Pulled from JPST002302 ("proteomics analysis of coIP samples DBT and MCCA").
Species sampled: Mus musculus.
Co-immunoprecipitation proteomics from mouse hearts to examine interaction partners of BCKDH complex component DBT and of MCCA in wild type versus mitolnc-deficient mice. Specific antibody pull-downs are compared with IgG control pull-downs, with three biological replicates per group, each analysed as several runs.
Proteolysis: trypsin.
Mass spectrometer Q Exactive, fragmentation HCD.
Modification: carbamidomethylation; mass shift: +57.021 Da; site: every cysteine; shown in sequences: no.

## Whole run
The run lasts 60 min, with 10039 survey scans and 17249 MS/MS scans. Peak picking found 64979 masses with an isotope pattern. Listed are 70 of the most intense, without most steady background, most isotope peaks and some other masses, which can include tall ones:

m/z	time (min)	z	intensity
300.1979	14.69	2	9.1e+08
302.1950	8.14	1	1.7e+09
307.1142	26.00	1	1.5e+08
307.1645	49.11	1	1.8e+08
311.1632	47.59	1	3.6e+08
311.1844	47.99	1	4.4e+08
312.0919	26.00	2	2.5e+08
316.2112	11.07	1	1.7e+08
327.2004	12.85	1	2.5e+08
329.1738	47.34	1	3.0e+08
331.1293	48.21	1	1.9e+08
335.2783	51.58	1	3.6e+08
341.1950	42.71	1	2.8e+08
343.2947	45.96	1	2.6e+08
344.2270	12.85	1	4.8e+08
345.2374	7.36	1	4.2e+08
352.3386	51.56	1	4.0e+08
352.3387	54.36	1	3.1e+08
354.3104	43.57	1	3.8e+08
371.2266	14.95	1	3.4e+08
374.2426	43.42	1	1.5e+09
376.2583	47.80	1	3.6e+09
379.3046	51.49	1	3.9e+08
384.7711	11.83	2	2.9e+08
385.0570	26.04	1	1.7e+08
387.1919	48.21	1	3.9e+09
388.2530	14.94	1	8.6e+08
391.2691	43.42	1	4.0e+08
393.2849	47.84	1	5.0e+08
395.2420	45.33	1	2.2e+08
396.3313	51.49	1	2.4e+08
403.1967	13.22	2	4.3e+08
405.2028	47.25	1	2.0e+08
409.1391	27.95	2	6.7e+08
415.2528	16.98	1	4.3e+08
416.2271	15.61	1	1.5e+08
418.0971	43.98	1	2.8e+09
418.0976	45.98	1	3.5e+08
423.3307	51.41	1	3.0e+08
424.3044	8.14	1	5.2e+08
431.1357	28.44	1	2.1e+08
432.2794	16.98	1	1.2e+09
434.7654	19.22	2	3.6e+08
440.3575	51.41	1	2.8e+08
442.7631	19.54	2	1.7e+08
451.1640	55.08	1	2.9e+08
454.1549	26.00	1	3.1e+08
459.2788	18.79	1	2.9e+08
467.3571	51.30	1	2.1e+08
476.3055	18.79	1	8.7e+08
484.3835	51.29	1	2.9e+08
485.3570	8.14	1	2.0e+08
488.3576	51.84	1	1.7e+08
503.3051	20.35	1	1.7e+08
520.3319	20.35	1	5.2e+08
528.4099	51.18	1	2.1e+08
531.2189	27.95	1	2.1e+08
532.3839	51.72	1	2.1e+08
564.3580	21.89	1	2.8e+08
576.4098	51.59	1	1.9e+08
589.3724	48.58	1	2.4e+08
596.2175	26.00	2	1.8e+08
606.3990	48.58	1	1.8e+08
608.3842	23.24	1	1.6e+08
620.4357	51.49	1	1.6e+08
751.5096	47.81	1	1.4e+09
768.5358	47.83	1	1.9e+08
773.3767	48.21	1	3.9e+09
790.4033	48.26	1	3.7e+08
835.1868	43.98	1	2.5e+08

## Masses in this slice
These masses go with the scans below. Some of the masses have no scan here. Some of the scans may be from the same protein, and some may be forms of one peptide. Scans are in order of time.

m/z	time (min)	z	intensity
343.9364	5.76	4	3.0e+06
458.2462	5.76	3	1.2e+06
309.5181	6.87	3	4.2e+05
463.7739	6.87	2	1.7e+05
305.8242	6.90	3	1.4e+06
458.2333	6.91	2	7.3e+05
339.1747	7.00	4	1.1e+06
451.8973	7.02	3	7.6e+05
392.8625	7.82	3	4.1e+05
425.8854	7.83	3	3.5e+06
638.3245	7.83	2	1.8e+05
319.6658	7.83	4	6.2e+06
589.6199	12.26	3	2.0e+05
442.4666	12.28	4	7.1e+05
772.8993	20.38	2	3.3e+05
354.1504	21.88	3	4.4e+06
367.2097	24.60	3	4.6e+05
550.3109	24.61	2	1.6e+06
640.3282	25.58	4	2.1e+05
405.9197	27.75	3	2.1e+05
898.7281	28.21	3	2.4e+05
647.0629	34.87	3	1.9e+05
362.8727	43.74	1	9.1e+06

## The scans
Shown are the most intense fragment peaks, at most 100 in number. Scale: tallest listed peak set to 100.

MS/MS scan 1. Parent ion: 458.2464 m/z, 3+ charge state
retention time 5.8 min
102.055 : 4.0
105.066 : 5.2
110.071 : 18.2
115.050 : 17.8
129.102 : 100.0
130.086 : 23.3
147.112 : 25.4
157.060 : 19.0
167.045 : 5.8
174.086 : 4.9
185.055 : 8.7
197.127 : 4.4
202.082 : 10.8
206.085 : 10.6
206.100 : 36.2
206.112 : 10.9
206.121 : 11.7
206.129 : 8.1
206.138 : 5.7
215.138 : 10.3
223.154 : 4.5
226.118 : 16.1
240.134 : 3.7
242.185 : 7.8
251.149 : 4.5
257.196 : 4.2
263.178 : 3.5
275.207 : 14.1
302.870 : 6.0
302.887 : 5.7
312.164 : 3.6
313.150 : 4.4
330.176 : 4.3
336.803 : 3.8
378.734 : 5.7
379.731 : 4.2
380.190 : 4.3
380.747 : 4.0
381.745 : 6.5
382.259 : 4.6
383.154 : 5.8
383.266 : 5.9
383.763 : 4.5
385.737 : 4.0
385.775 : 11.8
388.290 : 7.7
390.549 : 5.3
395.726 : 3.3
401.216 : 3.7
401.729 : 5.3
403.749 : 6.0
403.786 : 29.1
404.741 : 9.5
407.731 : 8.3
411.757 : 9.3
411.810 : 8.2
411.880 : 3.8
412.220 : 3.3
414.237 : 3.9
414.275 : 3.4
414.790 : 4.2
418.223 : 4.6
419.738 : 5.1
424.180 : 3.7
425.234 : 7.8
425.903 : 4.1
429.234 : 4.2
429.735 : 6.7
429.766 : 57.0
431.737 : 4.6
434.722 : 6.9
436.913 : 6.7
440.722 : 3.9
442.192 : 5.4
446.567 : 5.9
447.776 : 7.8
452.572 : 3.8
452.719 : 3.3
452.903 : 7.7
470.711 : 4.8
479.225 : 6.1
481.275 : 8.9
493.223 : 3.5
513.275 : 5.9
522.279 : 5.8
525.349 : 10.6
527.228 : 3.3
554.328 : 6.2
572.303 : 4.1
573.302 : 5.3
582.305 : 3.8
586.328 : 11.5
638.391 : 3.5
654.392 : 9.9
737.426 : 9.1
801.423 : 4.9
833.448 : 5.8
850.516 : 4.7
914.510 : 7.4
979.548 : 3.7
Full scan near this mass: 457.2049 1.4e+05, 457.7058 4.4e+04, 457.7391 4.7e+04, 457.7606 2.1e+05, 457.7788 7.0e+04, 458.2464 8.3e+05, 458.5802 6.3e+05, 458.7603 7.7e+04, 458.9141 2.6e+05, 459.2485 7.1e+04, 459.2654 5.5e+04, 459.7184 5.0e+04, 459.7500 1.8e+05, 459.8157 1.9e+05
Explained peaks:
- 102.055: imm. E
- 110.071: imm. H
- 129.102: y1-H2O
- 130.086: y1-NH3
- 147.112: y1
- 174.086: a2
- 185.055: b2-NH3
- 202.082: b2
- 257.196: y2-H2O
- 263.178: y4++
- 275.207: y2
- 312.164: b3-H2O
- 313.150: b3-NH3
- 330.176: b3
- 380.190: int(EHI)
- 388.290: y3
- 401.216: y6++
- 429.234: y10+++
- 436.913: prec-CH4SO+++
- 442.192: b4-NH3
- 452.572: prec-NH3+++
- 493.223: b8++
- 513.275: y8-H2O++
- 522.279: y8++
- 525.349: y4
- 527.228: int(IM(+15.99)EH)
- 554.328: y9-CH4SO++
- 572.303: b5
- 586.328: y9++
- 654.392: y5
- 737.426: y6-CH4SO
- 801.423: y6
- 850.516: y7-CH4SO
- 914.510: y7
- 979.548: y8-CH4SO
Candidate: SNKEIM(+15.99)EHIKK (prob. 0.99)
Source protein: Small ribosomal subunit protein mS25 (Mrps25, Q9D125)

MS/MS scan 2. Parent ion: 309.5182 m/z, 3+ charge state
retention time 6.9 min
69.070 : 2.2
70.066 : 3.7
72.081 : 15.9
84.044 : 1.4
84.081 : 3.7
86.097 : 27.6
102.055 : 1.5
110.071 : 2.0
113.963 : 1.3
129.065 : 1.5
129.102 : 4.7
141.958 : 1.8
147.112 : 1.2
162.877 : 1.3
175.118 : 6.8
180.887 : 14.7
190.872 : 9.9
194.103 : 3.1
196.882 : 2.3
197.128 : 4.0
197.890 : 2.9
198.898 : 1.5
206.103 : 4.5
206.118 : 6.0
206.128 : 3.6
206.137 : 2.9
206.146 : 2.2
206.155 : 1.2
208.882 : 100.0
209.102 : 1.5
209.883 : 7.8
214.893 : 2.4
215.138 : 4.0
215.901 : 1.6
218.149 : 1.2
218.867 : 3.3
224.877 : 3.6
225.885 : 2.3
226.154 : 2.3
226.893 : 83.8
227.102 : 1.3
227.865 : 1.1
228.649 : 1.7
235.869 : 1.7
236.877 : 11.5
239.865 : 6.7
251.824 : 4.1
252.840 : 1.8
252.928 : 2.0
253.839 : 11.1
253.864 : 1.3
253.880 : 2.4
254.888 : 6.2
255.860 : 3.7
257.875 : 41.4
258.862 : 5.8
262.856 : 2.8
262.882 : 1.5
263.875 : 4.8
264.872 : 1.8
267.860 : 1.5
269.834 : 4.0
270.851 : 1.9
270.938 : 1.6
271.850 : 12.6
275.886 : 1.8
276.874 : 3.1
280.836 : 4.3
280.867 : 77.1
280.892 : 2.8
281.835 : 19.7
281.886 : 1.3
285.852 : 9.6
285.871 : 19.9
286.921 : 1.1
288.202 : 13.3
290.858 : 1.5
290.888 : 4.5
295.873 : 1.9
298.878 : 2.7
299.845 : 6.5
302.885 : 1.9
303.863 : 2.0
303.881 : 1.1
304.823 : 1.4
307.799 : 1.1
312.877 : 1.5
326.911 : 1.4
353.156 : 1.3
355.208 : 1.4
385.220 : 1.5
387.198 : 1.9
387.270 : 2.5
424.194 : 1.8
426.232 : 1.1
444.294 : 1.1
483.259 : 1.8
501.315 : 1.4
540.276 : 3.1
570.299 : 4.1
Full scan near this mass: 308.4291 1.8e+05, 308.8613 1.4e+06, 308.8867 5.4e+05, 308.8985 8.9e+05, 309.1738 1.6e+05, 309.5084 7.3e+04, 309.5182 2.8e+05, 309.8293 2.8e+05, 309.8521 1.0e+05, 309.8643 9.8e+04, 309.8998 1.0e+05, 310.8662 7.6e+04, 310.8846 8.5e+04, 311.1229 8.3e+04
Explained peaks:
- 70.066: imm. P
- 72.081: imm. V
- 84.044: imm. E-H2O
- 84.081: imm. K-NH3
- 86.097: imm. L/I
- 102.055: imm. E
- 175.118: y1
- 226.154: b2
- 288.202: y2
- 387.270: y3
- 426.232: b4
- 444.294: y4
- 483.259: b5
- 501.315: y5
- 540.276: b6
Candidate: KPEAGGVIR (prob. 0.90)
Source protein: Large ribosomal subunit protein uL11m (Mrpl11, Q9CQF0)

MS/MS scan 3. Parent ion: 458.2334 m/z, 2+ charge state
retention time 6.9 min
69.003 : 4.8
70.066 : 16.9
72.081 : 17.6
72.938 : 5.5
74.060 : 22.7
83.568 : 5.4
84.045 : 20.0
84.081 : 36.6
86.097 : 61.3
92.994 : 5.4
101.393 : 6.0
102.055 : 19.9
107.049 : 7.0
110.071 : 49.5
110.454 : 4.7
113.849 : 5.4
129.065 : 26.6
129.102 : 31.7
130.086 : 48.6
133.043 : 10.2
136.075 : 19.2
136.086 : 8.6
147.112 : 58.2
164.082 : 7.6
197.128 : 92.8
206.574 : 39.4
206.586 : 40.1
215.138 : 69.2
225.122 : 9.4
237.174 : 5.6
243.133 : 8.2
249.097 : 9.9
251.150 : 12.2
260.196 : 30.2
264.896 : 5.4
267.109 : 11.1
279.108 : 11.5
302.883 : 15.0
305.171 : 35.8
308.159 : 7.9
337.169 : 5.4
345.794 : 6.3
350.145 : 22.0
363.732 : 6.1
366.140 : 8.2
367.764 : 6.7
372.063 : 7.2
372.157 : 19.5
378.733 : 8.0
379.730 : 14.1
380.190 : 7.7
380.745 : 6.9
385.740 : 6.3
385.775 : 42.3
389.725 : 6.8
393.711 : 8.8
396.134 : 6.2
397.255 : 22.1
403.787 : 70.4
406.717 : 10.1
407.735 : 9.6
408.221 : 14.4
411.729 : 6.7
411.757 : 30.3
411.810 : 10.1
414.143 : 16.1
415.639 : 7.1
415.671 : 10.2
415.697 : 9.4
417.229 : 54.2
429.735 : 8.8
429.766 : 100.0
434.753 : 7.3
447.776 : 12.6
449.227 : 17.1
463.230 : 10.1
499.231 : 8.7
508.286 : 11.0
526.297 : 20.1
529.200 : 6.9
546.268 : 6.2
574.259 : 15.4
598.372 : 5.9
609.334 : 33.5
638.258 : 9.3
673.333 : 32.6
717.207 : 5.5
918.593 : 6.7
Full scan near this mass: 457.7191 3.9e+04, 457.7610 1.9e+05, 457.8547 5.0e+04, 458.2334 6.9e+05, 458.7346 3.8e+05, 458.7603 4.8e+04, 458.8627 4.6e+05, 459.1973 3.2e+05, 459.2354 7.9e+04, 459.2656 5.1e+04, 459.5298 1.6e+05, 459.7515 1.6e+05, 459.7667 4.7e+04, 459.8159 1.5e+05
Explained peaks:
- 84.045: imm. E-H2O
- 84.081: imm. K-NH3
- 86.097: imm. L/I
- 102.055: a1
- 110.071: imm. H
- 129.102: y1-H2O
- 130.086: y1-NH3
- 147.112: y1
- 215.138: a2
- 225.122: b2-H2O
- 243.133: b2
- 260.196: y2
- 305.171: y5-CH4SO++
- 337.169: y5++
- 372.157: b3-H2O
- 380.190: int(EHI)
- 393.711: y6++
- 396.134: int(M(+15.99)EH-H2O)
- 397.255: y3
- 414.143: int(M(+15.99)EH)
- 449.227: prec-H2O++
- 508.286: y4-H2O
- 526.297: y4
- 609.334: y5-CH4SO
- 638.258: b5-H2O
- 673.333: y5
Candidate: EIM(+15.99)EHIK (prob. 0.99)
Source protein: Small ribosomal subunit protein mS25 (Mrps25, Q9D125) (or a close relative)

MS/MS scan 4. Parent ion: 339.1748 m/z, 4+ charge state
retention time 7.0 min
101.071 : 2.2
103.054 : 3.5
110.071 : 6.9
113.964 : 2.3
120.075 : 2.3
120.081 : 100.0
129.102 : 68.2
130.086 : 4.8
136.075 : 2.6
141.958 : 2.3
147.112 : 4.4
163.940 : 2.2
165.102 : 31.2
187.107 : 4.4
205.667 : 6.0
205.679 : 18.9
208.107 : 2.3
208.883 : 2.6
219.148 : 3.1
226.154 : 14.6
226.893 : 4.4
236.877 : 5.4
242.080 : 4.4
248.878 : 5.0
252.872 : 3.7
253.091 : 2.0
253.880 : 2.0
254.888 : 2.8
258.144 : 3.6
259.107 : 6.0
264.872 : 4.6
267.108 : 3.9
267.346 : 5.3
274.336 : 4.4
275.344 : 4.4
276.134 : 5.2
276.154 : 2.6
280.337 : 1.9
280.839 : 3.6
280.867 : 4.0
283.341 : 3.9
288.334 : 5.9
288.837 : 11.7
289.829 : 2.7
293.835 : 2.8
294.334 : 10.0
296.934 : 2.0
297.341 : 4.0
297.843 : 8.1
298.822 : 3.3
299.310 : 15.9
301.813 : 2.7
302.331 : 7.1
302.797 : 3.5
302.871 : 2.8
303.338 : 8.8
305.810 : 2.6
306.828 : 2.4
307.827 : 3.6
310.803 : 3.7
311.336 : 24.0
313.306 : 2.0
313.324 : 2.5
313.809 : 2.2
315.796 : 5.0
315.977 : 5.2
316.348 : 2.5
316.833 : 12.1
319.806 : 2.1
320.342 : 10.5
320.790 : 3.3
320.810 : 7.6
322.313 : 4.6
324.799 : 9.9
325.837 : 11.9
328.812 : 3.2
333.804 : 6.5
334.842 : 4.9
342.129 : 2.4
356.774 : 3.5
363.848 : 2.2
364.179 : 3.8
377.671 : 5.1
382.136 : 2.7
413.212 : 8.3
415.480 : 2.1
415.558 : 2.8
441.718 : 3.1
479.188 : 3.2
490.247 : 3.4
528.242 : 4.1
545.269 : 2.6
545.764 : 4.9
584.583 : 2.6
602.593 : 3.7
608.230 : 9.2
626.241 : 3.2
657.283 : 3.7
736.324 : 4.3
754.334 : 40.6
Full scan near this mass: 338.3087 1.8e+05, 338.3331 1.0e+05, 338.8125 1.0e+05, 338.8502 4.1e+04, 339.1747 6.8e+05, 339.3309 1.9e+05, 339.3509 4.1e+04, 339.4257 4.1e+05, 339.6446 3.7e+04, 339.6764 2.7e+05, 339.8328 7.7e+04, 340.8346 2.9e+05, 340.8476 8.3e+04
Explained peaks:
- 101.071: imm. Q
- 110.071: imm. H
- 120.081: imm. F
- 129.102: y1-H2O
- 130.086: y1-NH3
- 147.112: y1
- 219.148: a2
- 258.144: y2-H2O
- 276.154: y2
- 342.129: int(PED)
- 377.671: y6++
- 382.136: int(EDH)
- 413.212: y3
- 441.718: y7++
- 479.188: int(PEDH)
- 490.247: y8++
- 528.242: y4
- 545.269: y9-H2O++
- 545.764: y9-NH3++
- 608.230: int(PEDHE)
- 657.283: y5
- 736.324: y6-H2O
- 754.334: y6
Candidate: VFQPKPEDHEK (prob. 0.99)
Source protein: Large ribosomal subunit protein uL30m (Mrpl30, Q9D7N6)

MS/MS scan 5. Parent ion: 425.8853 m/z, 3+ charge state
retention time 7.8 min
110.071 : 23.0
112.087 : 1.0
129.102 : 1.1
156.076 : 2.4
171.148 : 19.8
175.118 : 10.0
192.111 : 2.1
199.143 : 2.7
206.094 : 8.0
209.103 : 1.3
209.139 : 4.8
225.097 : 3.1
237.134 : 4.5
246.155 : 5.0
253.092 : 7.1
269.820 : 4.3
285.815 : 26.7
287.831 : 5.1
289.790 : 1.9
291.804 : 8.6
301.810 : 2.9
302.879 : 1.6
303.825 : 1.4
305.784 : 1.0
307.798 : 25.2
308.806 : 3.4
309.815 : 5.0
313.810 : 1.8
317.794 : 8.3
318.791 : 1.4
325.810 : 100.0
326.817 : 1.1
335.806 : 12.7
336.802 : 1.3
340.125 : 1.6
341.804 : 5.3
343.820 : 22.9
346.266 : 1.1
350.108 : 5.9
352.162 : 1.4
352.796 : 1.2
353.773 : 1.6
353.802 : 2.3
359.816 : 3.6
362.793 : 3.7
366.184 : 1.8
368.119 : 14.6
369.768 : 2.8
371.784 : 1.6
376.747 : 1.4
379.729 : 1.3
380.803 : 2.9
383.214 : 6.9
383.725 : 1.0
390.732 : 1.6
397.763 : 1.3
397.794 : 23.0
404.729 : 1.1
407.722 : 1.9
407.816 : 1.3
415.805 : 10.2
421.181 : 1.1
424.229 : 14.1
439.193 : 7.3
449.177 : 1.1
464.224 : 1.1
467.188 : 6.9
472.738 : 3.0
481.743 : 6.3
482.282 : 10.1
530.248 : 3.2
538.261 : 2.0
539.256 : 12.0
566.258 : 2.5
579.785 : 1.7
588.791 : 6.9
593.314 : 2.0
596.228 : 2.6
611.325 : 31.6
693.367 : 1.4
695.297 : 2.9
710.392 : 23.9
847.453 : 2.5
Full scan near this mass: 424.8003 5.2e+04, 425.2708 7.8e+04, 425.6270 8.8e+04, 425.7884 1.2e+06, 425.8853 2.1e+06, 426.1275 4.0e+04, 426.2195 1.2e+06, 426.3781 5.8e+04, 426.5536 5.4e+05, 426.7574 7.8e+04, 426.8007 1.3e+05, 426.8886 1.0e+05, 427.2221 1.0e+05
Explained peaks:
- 110.071: imm. H
- 112.087: imm. R-NH3
- 171.148: a2
- 175.118: y1
- 192.111: y3++
- 199.143: b2
- 246.155: y2
- 352.162: int(DHV)
- 366.184: y3-NH3
- 368.119: int(DDH)
- 383.214: y3
- 424.229: y7++
- 467.188: int(VDDH)
- 472.738: y8-H2O++
- 481.743: y8++
- 482.282: y4
- 530.248: y9-H2O++
- 538.261: a5
- 539.256: y9++
- 566.258: b5
- 579.785: y10-H2O++
- 588.791: y10++
- 593.314: y5-H2O
- 611.325: y5
- 693.367: y6-NH3
- 710.392: y6
- 847.453: y7
Candidate: VVDDHVEVHAR (prob. 0.99)
Source protein: Heat shock protein beta-6 (Hspb6, Q5EBG6)

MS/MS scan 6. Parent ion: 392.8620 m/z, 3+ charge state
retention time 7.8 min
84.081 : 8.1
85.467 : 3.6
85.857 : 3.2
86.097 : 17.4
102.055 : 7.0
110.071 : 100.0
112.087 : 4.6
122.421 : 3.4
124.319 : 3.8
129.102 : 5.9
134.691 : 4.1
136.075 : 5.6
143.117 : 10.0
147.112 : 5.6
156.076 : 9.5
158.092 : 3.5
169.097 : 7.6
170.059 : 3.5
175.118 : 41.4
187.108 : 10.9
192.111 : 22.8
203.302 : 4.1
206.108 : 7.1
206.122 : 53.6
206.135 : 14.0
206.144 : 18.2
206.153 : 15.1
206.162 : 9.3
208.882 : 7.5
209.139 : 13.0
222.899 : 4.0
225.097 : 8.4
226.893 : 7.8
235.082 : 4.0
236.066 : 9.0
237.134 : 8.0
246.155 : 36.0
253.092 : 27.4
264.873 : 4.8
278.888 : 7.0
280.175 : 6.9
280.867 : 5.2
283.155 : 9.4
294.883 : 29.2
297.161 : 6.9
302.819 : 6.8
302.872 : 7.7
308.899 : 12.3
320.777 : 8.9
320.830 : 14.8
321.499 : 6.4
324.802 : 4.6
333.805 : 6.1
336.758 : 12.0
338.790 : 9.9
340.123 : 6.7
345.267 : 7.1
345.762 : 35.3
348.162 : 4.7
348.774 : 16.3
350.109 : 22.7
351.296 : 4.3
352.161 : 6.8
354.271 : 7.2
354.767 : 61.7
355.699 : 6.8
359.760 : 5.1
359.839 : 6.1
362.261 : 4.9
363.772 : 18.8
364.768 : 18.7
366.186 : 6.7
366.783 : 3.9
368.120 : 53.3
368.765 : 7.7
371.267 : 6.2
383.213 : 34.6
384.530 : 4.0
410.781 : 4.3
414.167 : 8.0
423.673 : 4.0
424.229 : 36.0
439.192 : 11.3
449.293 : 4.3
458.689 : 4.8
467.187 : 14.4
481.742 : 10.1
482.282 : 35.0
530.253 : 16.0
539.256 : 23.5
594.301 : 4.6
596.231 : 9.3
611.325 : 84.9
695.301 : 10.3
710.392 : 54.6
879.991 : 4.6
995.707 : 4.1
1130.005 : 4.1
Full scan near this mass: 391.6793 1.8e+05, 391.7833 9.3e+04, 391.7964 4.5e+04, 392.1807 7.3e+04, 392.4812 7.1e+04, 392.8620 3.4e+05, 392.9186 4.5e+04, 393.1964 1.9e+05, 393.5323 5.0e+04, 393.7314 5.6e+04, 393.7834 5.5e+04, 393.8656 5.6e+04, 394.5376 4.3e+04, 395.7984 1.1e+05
Compared with scan 5, this peptide measures about 99.07 Da lighter. The two peak together, so the shorter may have broken off the longer in the ion source. Recurring here: scan 5's y3, y3++, y4, y5, y6, y7++, y8++ and y9++. Shifted by that mass: scan 5's b5 to 467.187 (b4 here).
Explained peaks:
- 102.055: imm. E
- 110.071: imm. H
- 112.087: imm. R-NH3
- 158.092: y1-NH3
- 175.118: y1
- 187.108: a2
- 192.111: y3++
- 209.139: int(HV-CO)
- 225.097: int(DH-CO)
- 237.134: int(HV)
- 246.155: y2
- 253.092: int(DH)
- 283.155: y7+++
- 297.161: y5-H2O++
- 321.499: y8+++
- 352.161: int(DHV)
- 355.699: y6++
- 359.839: y9+++
- 366.186: y3-NH3
- 368.120: int(DDH)
- 383.213: y3
- 424.229: y7++
- 439.192: a4
- 467.187: b4
- 481.742: y8++
- 482.282: y4
- 530.253: y9-H2O++
- 539.256: y9++
- 594.301: y5-NH3
- 611.325: y5
- 695.301: b6
- 710.392: y6
Candidate: VDDHVEVHAR (prob. 0.99)
Source protein: Heat shock protein beta-6 (Hspb6, Q5EBG6)

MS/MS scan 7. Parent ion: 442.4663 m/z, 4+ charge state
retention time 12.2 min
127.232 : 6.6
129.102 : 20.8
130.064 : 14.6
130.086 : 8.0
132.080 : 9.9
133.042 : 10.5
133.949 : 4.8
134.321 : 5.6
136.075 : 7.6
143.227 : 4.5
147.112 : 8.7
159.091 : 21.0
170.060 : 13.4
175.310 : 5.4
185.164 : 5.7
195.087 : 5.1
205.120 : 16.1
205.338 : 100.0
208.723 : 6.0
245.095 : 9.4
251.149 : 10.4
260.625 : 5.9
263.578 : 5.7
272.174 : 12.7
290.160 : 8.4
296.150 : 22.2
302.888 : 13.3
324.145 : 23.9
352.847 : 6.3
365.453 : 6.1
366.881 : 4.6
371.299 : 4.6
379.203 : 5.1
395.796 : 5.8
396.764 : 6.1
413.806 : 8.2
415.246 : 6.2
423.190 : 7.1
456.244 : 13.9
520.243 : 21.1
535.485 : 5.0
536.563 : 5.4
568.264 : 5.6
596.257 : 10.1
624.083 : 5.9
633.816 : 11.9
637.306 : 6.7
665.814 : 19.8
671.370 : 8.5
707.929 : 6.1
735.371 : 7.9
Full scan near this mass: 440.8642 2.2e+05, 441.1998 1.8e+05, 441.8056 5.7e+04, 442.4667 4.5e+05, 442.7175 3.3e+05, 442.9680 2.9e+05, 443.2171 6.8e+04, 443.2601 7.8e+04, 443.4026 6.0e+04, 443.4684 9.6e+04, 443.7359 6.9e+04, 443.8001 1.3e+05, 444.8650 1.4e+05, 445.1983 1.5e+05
Explained peaks:
- 129.102: y1-H2O
- 130.086: y1-NH3
- 133.042: imm. C(cam)
- 147.112: y1
- 159.091: imm. W
- 260.625: y4++
- 296.150: a2
- 324.145: b2
- 423.190: y3
- 456.244: y4-CH4SO
- 520.243: y4
- 633.816: y12-CH4SO++
- 637.306: y11++
- 665.814: y12++
- 671.370: y6-CH4SO
- 735.371: y6
Candidate: HWIGCGAHLSKPM(+15.99)EK (prob. 0.99)
Source protein: Small ribosomal subunit protein bS16m (Mrps16, Q9CPX7)

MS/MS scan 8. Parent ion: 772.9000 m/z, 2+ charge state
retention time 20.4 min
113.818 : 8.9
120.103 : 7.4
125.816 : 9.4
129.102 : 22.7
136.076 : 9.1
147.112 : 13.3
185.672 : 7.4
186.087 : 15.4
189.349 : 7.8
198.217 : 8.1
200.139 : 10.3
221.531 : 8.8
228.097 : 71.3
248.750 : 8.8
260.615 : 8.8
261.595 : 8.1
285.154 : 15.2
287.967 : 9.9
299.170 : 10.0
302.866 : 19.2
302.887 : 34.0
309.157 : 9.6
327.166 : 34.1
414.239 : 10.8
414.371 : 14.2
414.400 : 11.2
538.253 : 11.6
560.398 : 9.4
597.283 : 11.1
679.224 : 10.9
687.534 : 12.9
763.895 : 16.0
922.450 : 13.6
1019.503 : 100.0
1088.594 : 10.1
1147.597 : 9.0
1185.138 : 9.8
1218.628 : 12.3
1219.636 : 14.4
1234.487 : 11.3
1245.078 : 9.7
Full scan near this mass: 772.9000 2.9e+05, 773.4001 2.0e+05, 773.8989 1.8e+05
Explained peaks:
- 129.102: y1-H2O
- 147.112: y1
- 200.139: int(AK)
- 228.097: b2
- 285.154: int(NVA)
- 299.170: a3
- 309.157: b3-H2O
- 327.166: b3
- 538.253: y4
- 597.283: int(PGLVDD)
- 763.895: prec-H2O++
- 922.450: y8
- 1019.503: y9
- 1147.597: y10
- 1218.628: y11
- 1219.636: y11 M+1
Candidate: (+42.01)-ANVAKPGLVDDFEK (prob. 0.99)
Source protein: ATP synthase peripheral stalk subunit d, mitochondrial (Atp5pd, Q9DCX2)

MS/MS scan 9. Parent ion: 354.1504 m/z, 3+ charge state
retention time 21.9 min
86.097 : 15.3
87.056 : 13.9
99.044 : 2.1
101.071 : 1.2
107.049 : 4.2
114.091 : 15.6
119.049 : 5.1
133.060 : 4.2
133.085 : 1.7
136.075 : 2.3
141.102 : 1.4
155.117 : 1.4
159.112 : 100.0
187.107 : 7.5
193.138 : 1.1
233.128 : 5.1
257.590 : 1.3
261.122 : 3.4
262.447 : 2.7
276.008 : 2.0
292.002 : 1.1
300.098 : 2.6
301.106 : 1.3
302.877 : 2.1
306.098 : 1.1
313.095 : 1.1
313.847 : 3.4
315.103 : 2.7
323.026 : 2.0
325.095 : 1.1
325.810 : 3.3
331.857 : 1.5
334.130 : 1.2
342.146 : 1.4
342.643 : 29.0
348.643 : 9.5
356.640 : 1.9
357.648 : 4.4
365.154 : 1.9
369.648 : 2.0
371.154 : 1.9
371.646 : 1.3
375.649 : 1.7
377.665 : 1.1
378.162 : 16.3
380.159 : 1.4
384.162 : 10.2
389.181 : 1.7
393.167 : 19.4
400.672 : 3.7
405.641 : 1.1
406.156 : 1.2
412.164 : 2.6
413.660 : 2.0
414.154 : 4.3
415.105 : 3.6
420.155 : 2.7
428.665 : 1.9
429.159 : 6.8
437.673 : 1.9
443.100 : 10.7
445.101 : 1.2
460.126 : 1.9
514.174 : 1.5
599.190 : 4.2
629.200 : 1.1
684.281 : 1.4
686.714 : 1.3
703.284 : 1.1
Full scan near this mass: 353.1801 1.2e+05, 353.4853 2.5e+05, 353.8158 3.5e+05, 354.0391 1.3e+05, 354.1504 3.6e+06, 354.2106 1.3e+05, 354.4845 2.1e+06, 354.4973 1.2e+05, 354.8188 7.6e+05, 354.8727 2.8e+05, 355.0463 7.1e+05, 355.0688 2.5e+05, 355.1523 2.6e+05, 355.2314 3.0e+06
Explained peaks: none made
Candidate: no peptide assigned

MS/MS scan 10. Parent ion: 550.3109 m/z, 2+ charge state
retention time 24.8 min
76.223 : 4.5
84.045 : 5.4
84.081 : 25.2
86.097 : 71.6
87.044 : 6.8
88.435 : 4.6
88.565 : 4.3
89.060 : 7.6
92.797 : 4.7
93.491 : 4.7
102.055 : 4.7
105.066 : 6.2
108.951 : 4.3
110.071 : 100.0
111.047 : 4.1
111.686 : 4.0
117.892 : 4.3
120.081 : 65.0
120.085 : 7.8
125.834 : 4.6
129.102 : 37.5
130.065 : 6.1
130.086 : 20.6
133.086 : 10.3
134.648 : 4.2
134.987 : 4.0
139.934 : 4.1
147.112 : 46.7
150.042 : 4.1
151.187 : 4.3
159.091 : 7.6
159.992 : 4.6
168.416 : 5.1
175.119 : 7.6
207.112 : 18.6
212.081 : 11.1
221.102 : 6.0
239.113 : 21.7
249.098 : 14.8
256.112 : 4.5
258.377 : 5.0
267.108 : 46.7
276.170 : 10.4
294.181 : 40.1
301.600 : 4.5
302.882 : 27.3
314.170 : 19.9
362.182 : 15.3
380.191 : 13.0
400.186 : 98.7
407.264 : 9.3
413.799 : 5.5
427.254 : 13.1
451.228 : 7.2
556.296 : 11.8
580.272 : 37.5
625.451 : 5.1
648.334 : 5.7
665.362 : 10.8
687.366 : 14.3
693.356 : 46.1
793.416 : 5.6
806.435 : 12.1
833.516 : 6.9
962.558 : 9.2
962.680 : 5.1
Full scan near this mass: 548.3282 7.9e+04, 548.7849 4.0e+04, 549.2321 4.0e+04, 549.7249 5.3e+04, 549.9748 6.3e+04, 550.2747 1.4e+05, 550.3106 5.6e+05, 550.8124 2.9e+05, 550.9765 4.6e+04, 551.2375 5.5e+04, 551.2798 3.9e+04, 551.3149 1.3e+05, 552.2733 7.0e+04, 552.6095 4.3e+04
Explained peaks:
- 84.045: imm. E-H2O
- 84.081: imm. K-NH3
- 86.097: imm. L/I
- 102.055: imm. E
- 110.071: imm. H
- 120.081: imm. F
- 129.102: y1-H2O
- 130.086: y1-NH3
- 147.112: y1
- 239.113: a2
- 249.098: b2-H2O
- 267.108: b2
- 276.170: y2-H2O
- 294.181: y2
- 314.170: int(ELA)
- 362.182: b3-H2O
- 380.191: b3
- 407.264: y3
- 427.254: int(LAEI)
- 451.228: b4
- 580.272: b5
- 665.362: a6
- 693.356: b6
- 806.435: b7
- 833.516: y7
- 962.558: y8
Candidate: HELAEIIFK (prob. 0.99)
Source protein: Small ribosomal subunit protein uS17m (Mrps17, Q9CQE3)

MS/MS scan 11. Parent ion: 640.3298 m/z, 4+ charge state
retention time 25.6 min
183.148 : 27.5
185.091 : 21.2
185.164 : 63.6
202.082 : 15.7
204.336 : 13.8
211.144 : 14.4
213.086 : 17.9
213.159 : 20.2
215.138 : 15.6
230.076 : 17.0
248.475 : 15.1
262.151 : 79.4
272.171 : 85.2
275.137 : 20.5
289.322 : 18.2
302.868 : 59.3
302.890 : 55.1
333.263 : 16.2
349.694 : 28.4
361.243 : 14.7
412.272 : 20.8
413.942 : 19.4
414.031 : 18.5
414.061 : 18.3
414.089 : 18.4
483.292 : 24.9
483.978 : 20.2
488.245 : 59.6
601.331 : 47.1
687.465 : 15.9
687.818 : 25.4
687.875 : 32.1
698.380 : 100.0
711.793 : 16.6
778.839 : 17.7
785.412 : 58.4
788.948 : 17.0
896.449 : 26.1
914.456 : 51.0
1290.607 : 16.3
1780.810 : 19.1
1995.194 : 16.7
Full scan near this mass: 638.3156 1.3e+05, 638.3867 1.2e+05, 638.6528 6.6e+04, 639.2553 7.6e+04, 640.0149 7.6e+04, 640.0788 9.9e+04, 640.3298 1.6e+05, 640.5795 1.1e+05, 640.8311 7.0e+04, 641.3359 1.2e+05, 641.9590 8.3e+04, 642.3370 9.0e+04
Explained peaks:
- 183.148: int(PL-CO)
- 185.091: int(SP)
- 185.164: a2
- 211.144: int(PL)
- 213.086: int(DP)
- 213.159: b2
- 272.171: y2
- 349.694: y6++
- 483.292: int(PVTGK)
- 488.245: y4
- 601.331: y5
- 698.380: y6
- 785.412: y7
- 896.449: y8-H2O
- 914.456: y8
Candidate: VIDPVTGKPCAGTAYLESPLSEPR selected as M+1 (prob. 0.90)
Source protein: Small ribosomal subunit protein uS17m (Mrps17, Q9CQE3)

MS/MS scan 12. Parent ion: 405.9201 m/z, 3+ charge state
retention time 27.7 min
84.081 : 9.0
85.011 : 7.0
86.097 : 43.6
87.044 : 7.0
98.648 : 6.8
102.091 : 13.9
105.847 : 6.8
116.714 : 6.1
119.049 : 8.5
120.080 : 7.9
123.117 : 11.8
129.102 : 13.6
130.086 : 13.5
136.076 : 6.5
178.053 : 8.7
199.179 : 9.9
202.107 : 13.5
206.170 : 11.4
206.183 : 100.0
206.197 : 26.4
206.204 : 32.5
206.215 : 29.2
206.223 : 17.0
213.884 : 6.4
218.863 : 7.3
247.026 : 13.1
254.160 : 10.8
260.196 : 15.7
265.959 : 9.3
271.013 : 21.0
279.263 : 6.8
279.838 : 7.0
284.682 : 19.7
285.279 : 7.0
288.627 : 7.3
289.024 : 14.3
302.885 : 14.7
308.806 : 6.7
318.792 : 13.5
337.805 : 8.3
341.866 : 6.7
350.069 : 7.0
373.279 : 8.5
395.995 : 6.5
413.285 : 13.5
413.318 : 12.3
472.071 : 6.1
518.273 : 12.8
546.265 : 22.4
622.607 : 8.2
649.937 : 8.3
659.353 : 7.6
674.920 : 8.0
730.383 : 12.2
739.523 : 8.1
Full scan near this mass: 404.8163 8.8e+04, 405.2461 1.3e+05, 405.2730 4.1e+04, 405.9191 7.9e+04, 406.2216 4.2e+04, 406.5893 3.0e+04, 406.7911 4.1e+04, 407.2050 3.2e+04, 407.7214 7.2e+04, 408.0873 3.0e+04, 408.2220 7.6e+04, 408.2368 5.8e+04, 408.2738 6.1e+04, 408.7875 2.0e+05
Explained peaks:
- 84.081: imm. K-NH3
- 86.097: imm. L/I
- 129.102: y1-H2O
- 130.086: y1-NH3
- 136.076: imm. Y
- 254.160: b2
- 260.196: y2
- 373.279: y3
- 518.273: a4
- 546.265: b4
- 659.353: b5
- 730.383: b6
Candidate: PRYELALILK (prob. 0.90)
Source protein: Small ribosomal subunit protein bS6m (Mrps6, P58064)

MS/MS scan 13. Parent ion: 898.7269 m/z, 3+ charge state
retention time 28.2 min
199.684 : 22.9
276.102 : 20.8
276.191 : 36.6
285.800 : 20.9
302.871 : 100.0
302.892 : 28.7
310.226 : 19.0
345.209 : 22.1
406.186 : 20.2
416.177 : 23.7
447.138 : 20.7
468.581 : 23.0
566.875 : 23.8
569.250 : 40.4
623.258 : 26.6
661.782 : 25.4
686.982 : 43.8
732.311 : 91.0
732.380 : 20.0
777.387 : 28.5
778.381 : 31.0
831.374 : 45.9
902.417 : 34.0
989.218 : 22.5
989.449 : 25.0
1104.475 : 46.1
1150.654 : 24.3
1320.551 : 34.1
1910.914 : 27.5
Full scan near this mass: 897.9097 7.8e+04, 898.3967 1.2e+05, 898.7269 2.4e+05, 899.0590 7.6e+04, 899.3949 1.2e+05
Explained peaks:
- 406.186: y3
- 416.177: b5-H2O
- 569.250: y4
- 732.311: y5
- 831.374: y6
- 902.417: y7
- 989.449: y8
- 1104.475: y9
- 1320.551: y11
Candidate: SSSTAYM(+15.99)ELSSLTSEDSAVYYCAR (prob. 0.75); SSSTAYM(+15.99)QLSSLTSEDSAVYYCAR selected as M+1 (prob. 0.15)
Source protein: Igh protein (Igh, Q6PJB2), if the peptide is right

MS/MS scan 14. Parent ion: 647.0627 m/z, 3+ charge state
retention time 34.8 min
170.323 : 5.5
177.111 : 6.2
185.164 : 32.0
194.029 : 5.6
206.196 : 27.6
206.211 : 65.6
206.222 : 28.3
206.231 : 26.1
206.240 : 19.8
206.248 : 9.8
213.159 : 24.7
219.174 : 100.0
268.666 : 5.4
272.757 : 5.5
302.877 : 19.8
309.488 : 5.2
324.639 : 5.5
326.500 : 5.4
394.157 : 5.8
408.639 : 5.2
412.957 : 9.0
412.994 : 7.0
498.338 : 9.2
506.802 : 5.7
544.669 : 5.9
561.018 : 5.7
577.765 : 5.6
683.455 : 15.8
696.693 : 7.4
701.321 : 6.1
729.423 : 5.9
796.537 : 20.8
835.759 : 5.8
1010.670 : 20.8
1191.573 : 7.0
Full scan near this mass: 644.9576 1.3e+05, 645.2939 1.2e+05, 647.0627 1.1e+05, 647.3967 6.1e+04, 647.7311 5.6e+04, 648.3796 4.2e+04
Explained peaks:
- 185.164: a2
- 213.159: b2
- 498.338: y4
- 683.455: y6
- 729.423: y13++
- 796.537: y7
- 1010.670: y9
Candidate: VLLVGADNFTLLGKPLLR (prob. 0.90)
Source protein: Large ribosomal subunit protein bL21m (Mrpl21, Q9D1N9)

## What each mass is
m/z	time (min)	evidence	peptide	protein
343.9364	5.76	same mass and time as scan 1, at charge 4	SNKEIM(+15.99)EHIKK	Mrps25
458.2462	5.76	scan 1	SNKEIM(+15.99)EHIKK	Mrps25
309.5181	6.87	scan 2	KPEAGGVIR	Mrpl11
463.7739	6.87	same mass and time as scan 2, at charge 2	KPEAGGVIR	Mrpl11
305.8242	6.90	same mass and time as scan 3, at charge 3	EIM(+15.99)EHIK	Mrps25 (or a close relative)
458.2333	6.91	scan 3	EIM(+15.99)EHIK	Mrps25 (or a close relative)
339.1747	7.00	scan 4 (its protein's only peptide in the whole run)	VFQPKPEDHEK	Mrpl30 (rests on one peptide)
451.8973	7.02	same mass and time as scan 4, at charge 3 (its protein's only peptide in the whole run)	VFQPKPEDHEK	Mrpl30 (rests on one peptide)
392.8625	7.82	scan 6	VDDHVEVHAR	Hspb6
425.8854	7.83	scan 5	VVDDHVEVHAR	Hspb6
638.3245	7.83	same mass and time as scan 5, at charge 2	VVDDHVEVHAR	Hspb6
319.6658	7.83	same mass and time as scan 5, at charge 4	VVDDHVEVHAR	Hspb6
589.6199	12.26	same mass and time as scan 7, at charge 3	HWIGCGAHLSKPM(+15.99)EK	Mrps16
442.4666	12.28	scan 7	HWIGCGAHLSKPM(+15.99)EK	Mrps16
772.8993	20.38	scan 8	(+42.01)-ANVAKPGLVDDFEK	Atp5pd
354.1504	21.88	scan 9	unassigned	-
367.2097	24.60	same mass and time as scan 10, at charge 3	HELAEIIFK	Mrps17
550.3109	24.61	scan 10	HELAEIIFK	Mrps17
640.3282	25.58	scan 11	VIDPVTGKPCAGTAYLESPLSEPR selected as M+1	Mrps17
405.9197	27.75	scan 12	PRYELALILK	Mrps6
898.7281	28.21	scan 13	SSSTAYM(+15.99)ELSSLTSEDSAVYYCAR (uncertain)	Igh, if the peptide is right
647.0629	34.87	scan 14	VLLVGADNFTLLGKPLLR	Mrpl21
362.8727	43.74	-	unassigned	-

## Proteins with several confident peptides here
- Scans 1 and 3: 2 peptides of Small ribosomal subunit protein mS25 (Mrps25, Q9D125). These scans cover residues 94-104 of its 171 residues. 1 of the peptides could also come from a close relative.
- Scans 5 and 6: 2 peptides of Heat shock protein beta-6 (Hspb6, Q5EBG6). These scans cover residues 92-102 of its 162 residues.
- Scans 10 and 11: 2 peptides of Small ribosomal subunit protein uS17m (Mrps17, Q9CQE3). These scans cover residues 79-87 and 91-114 of its 120 residues.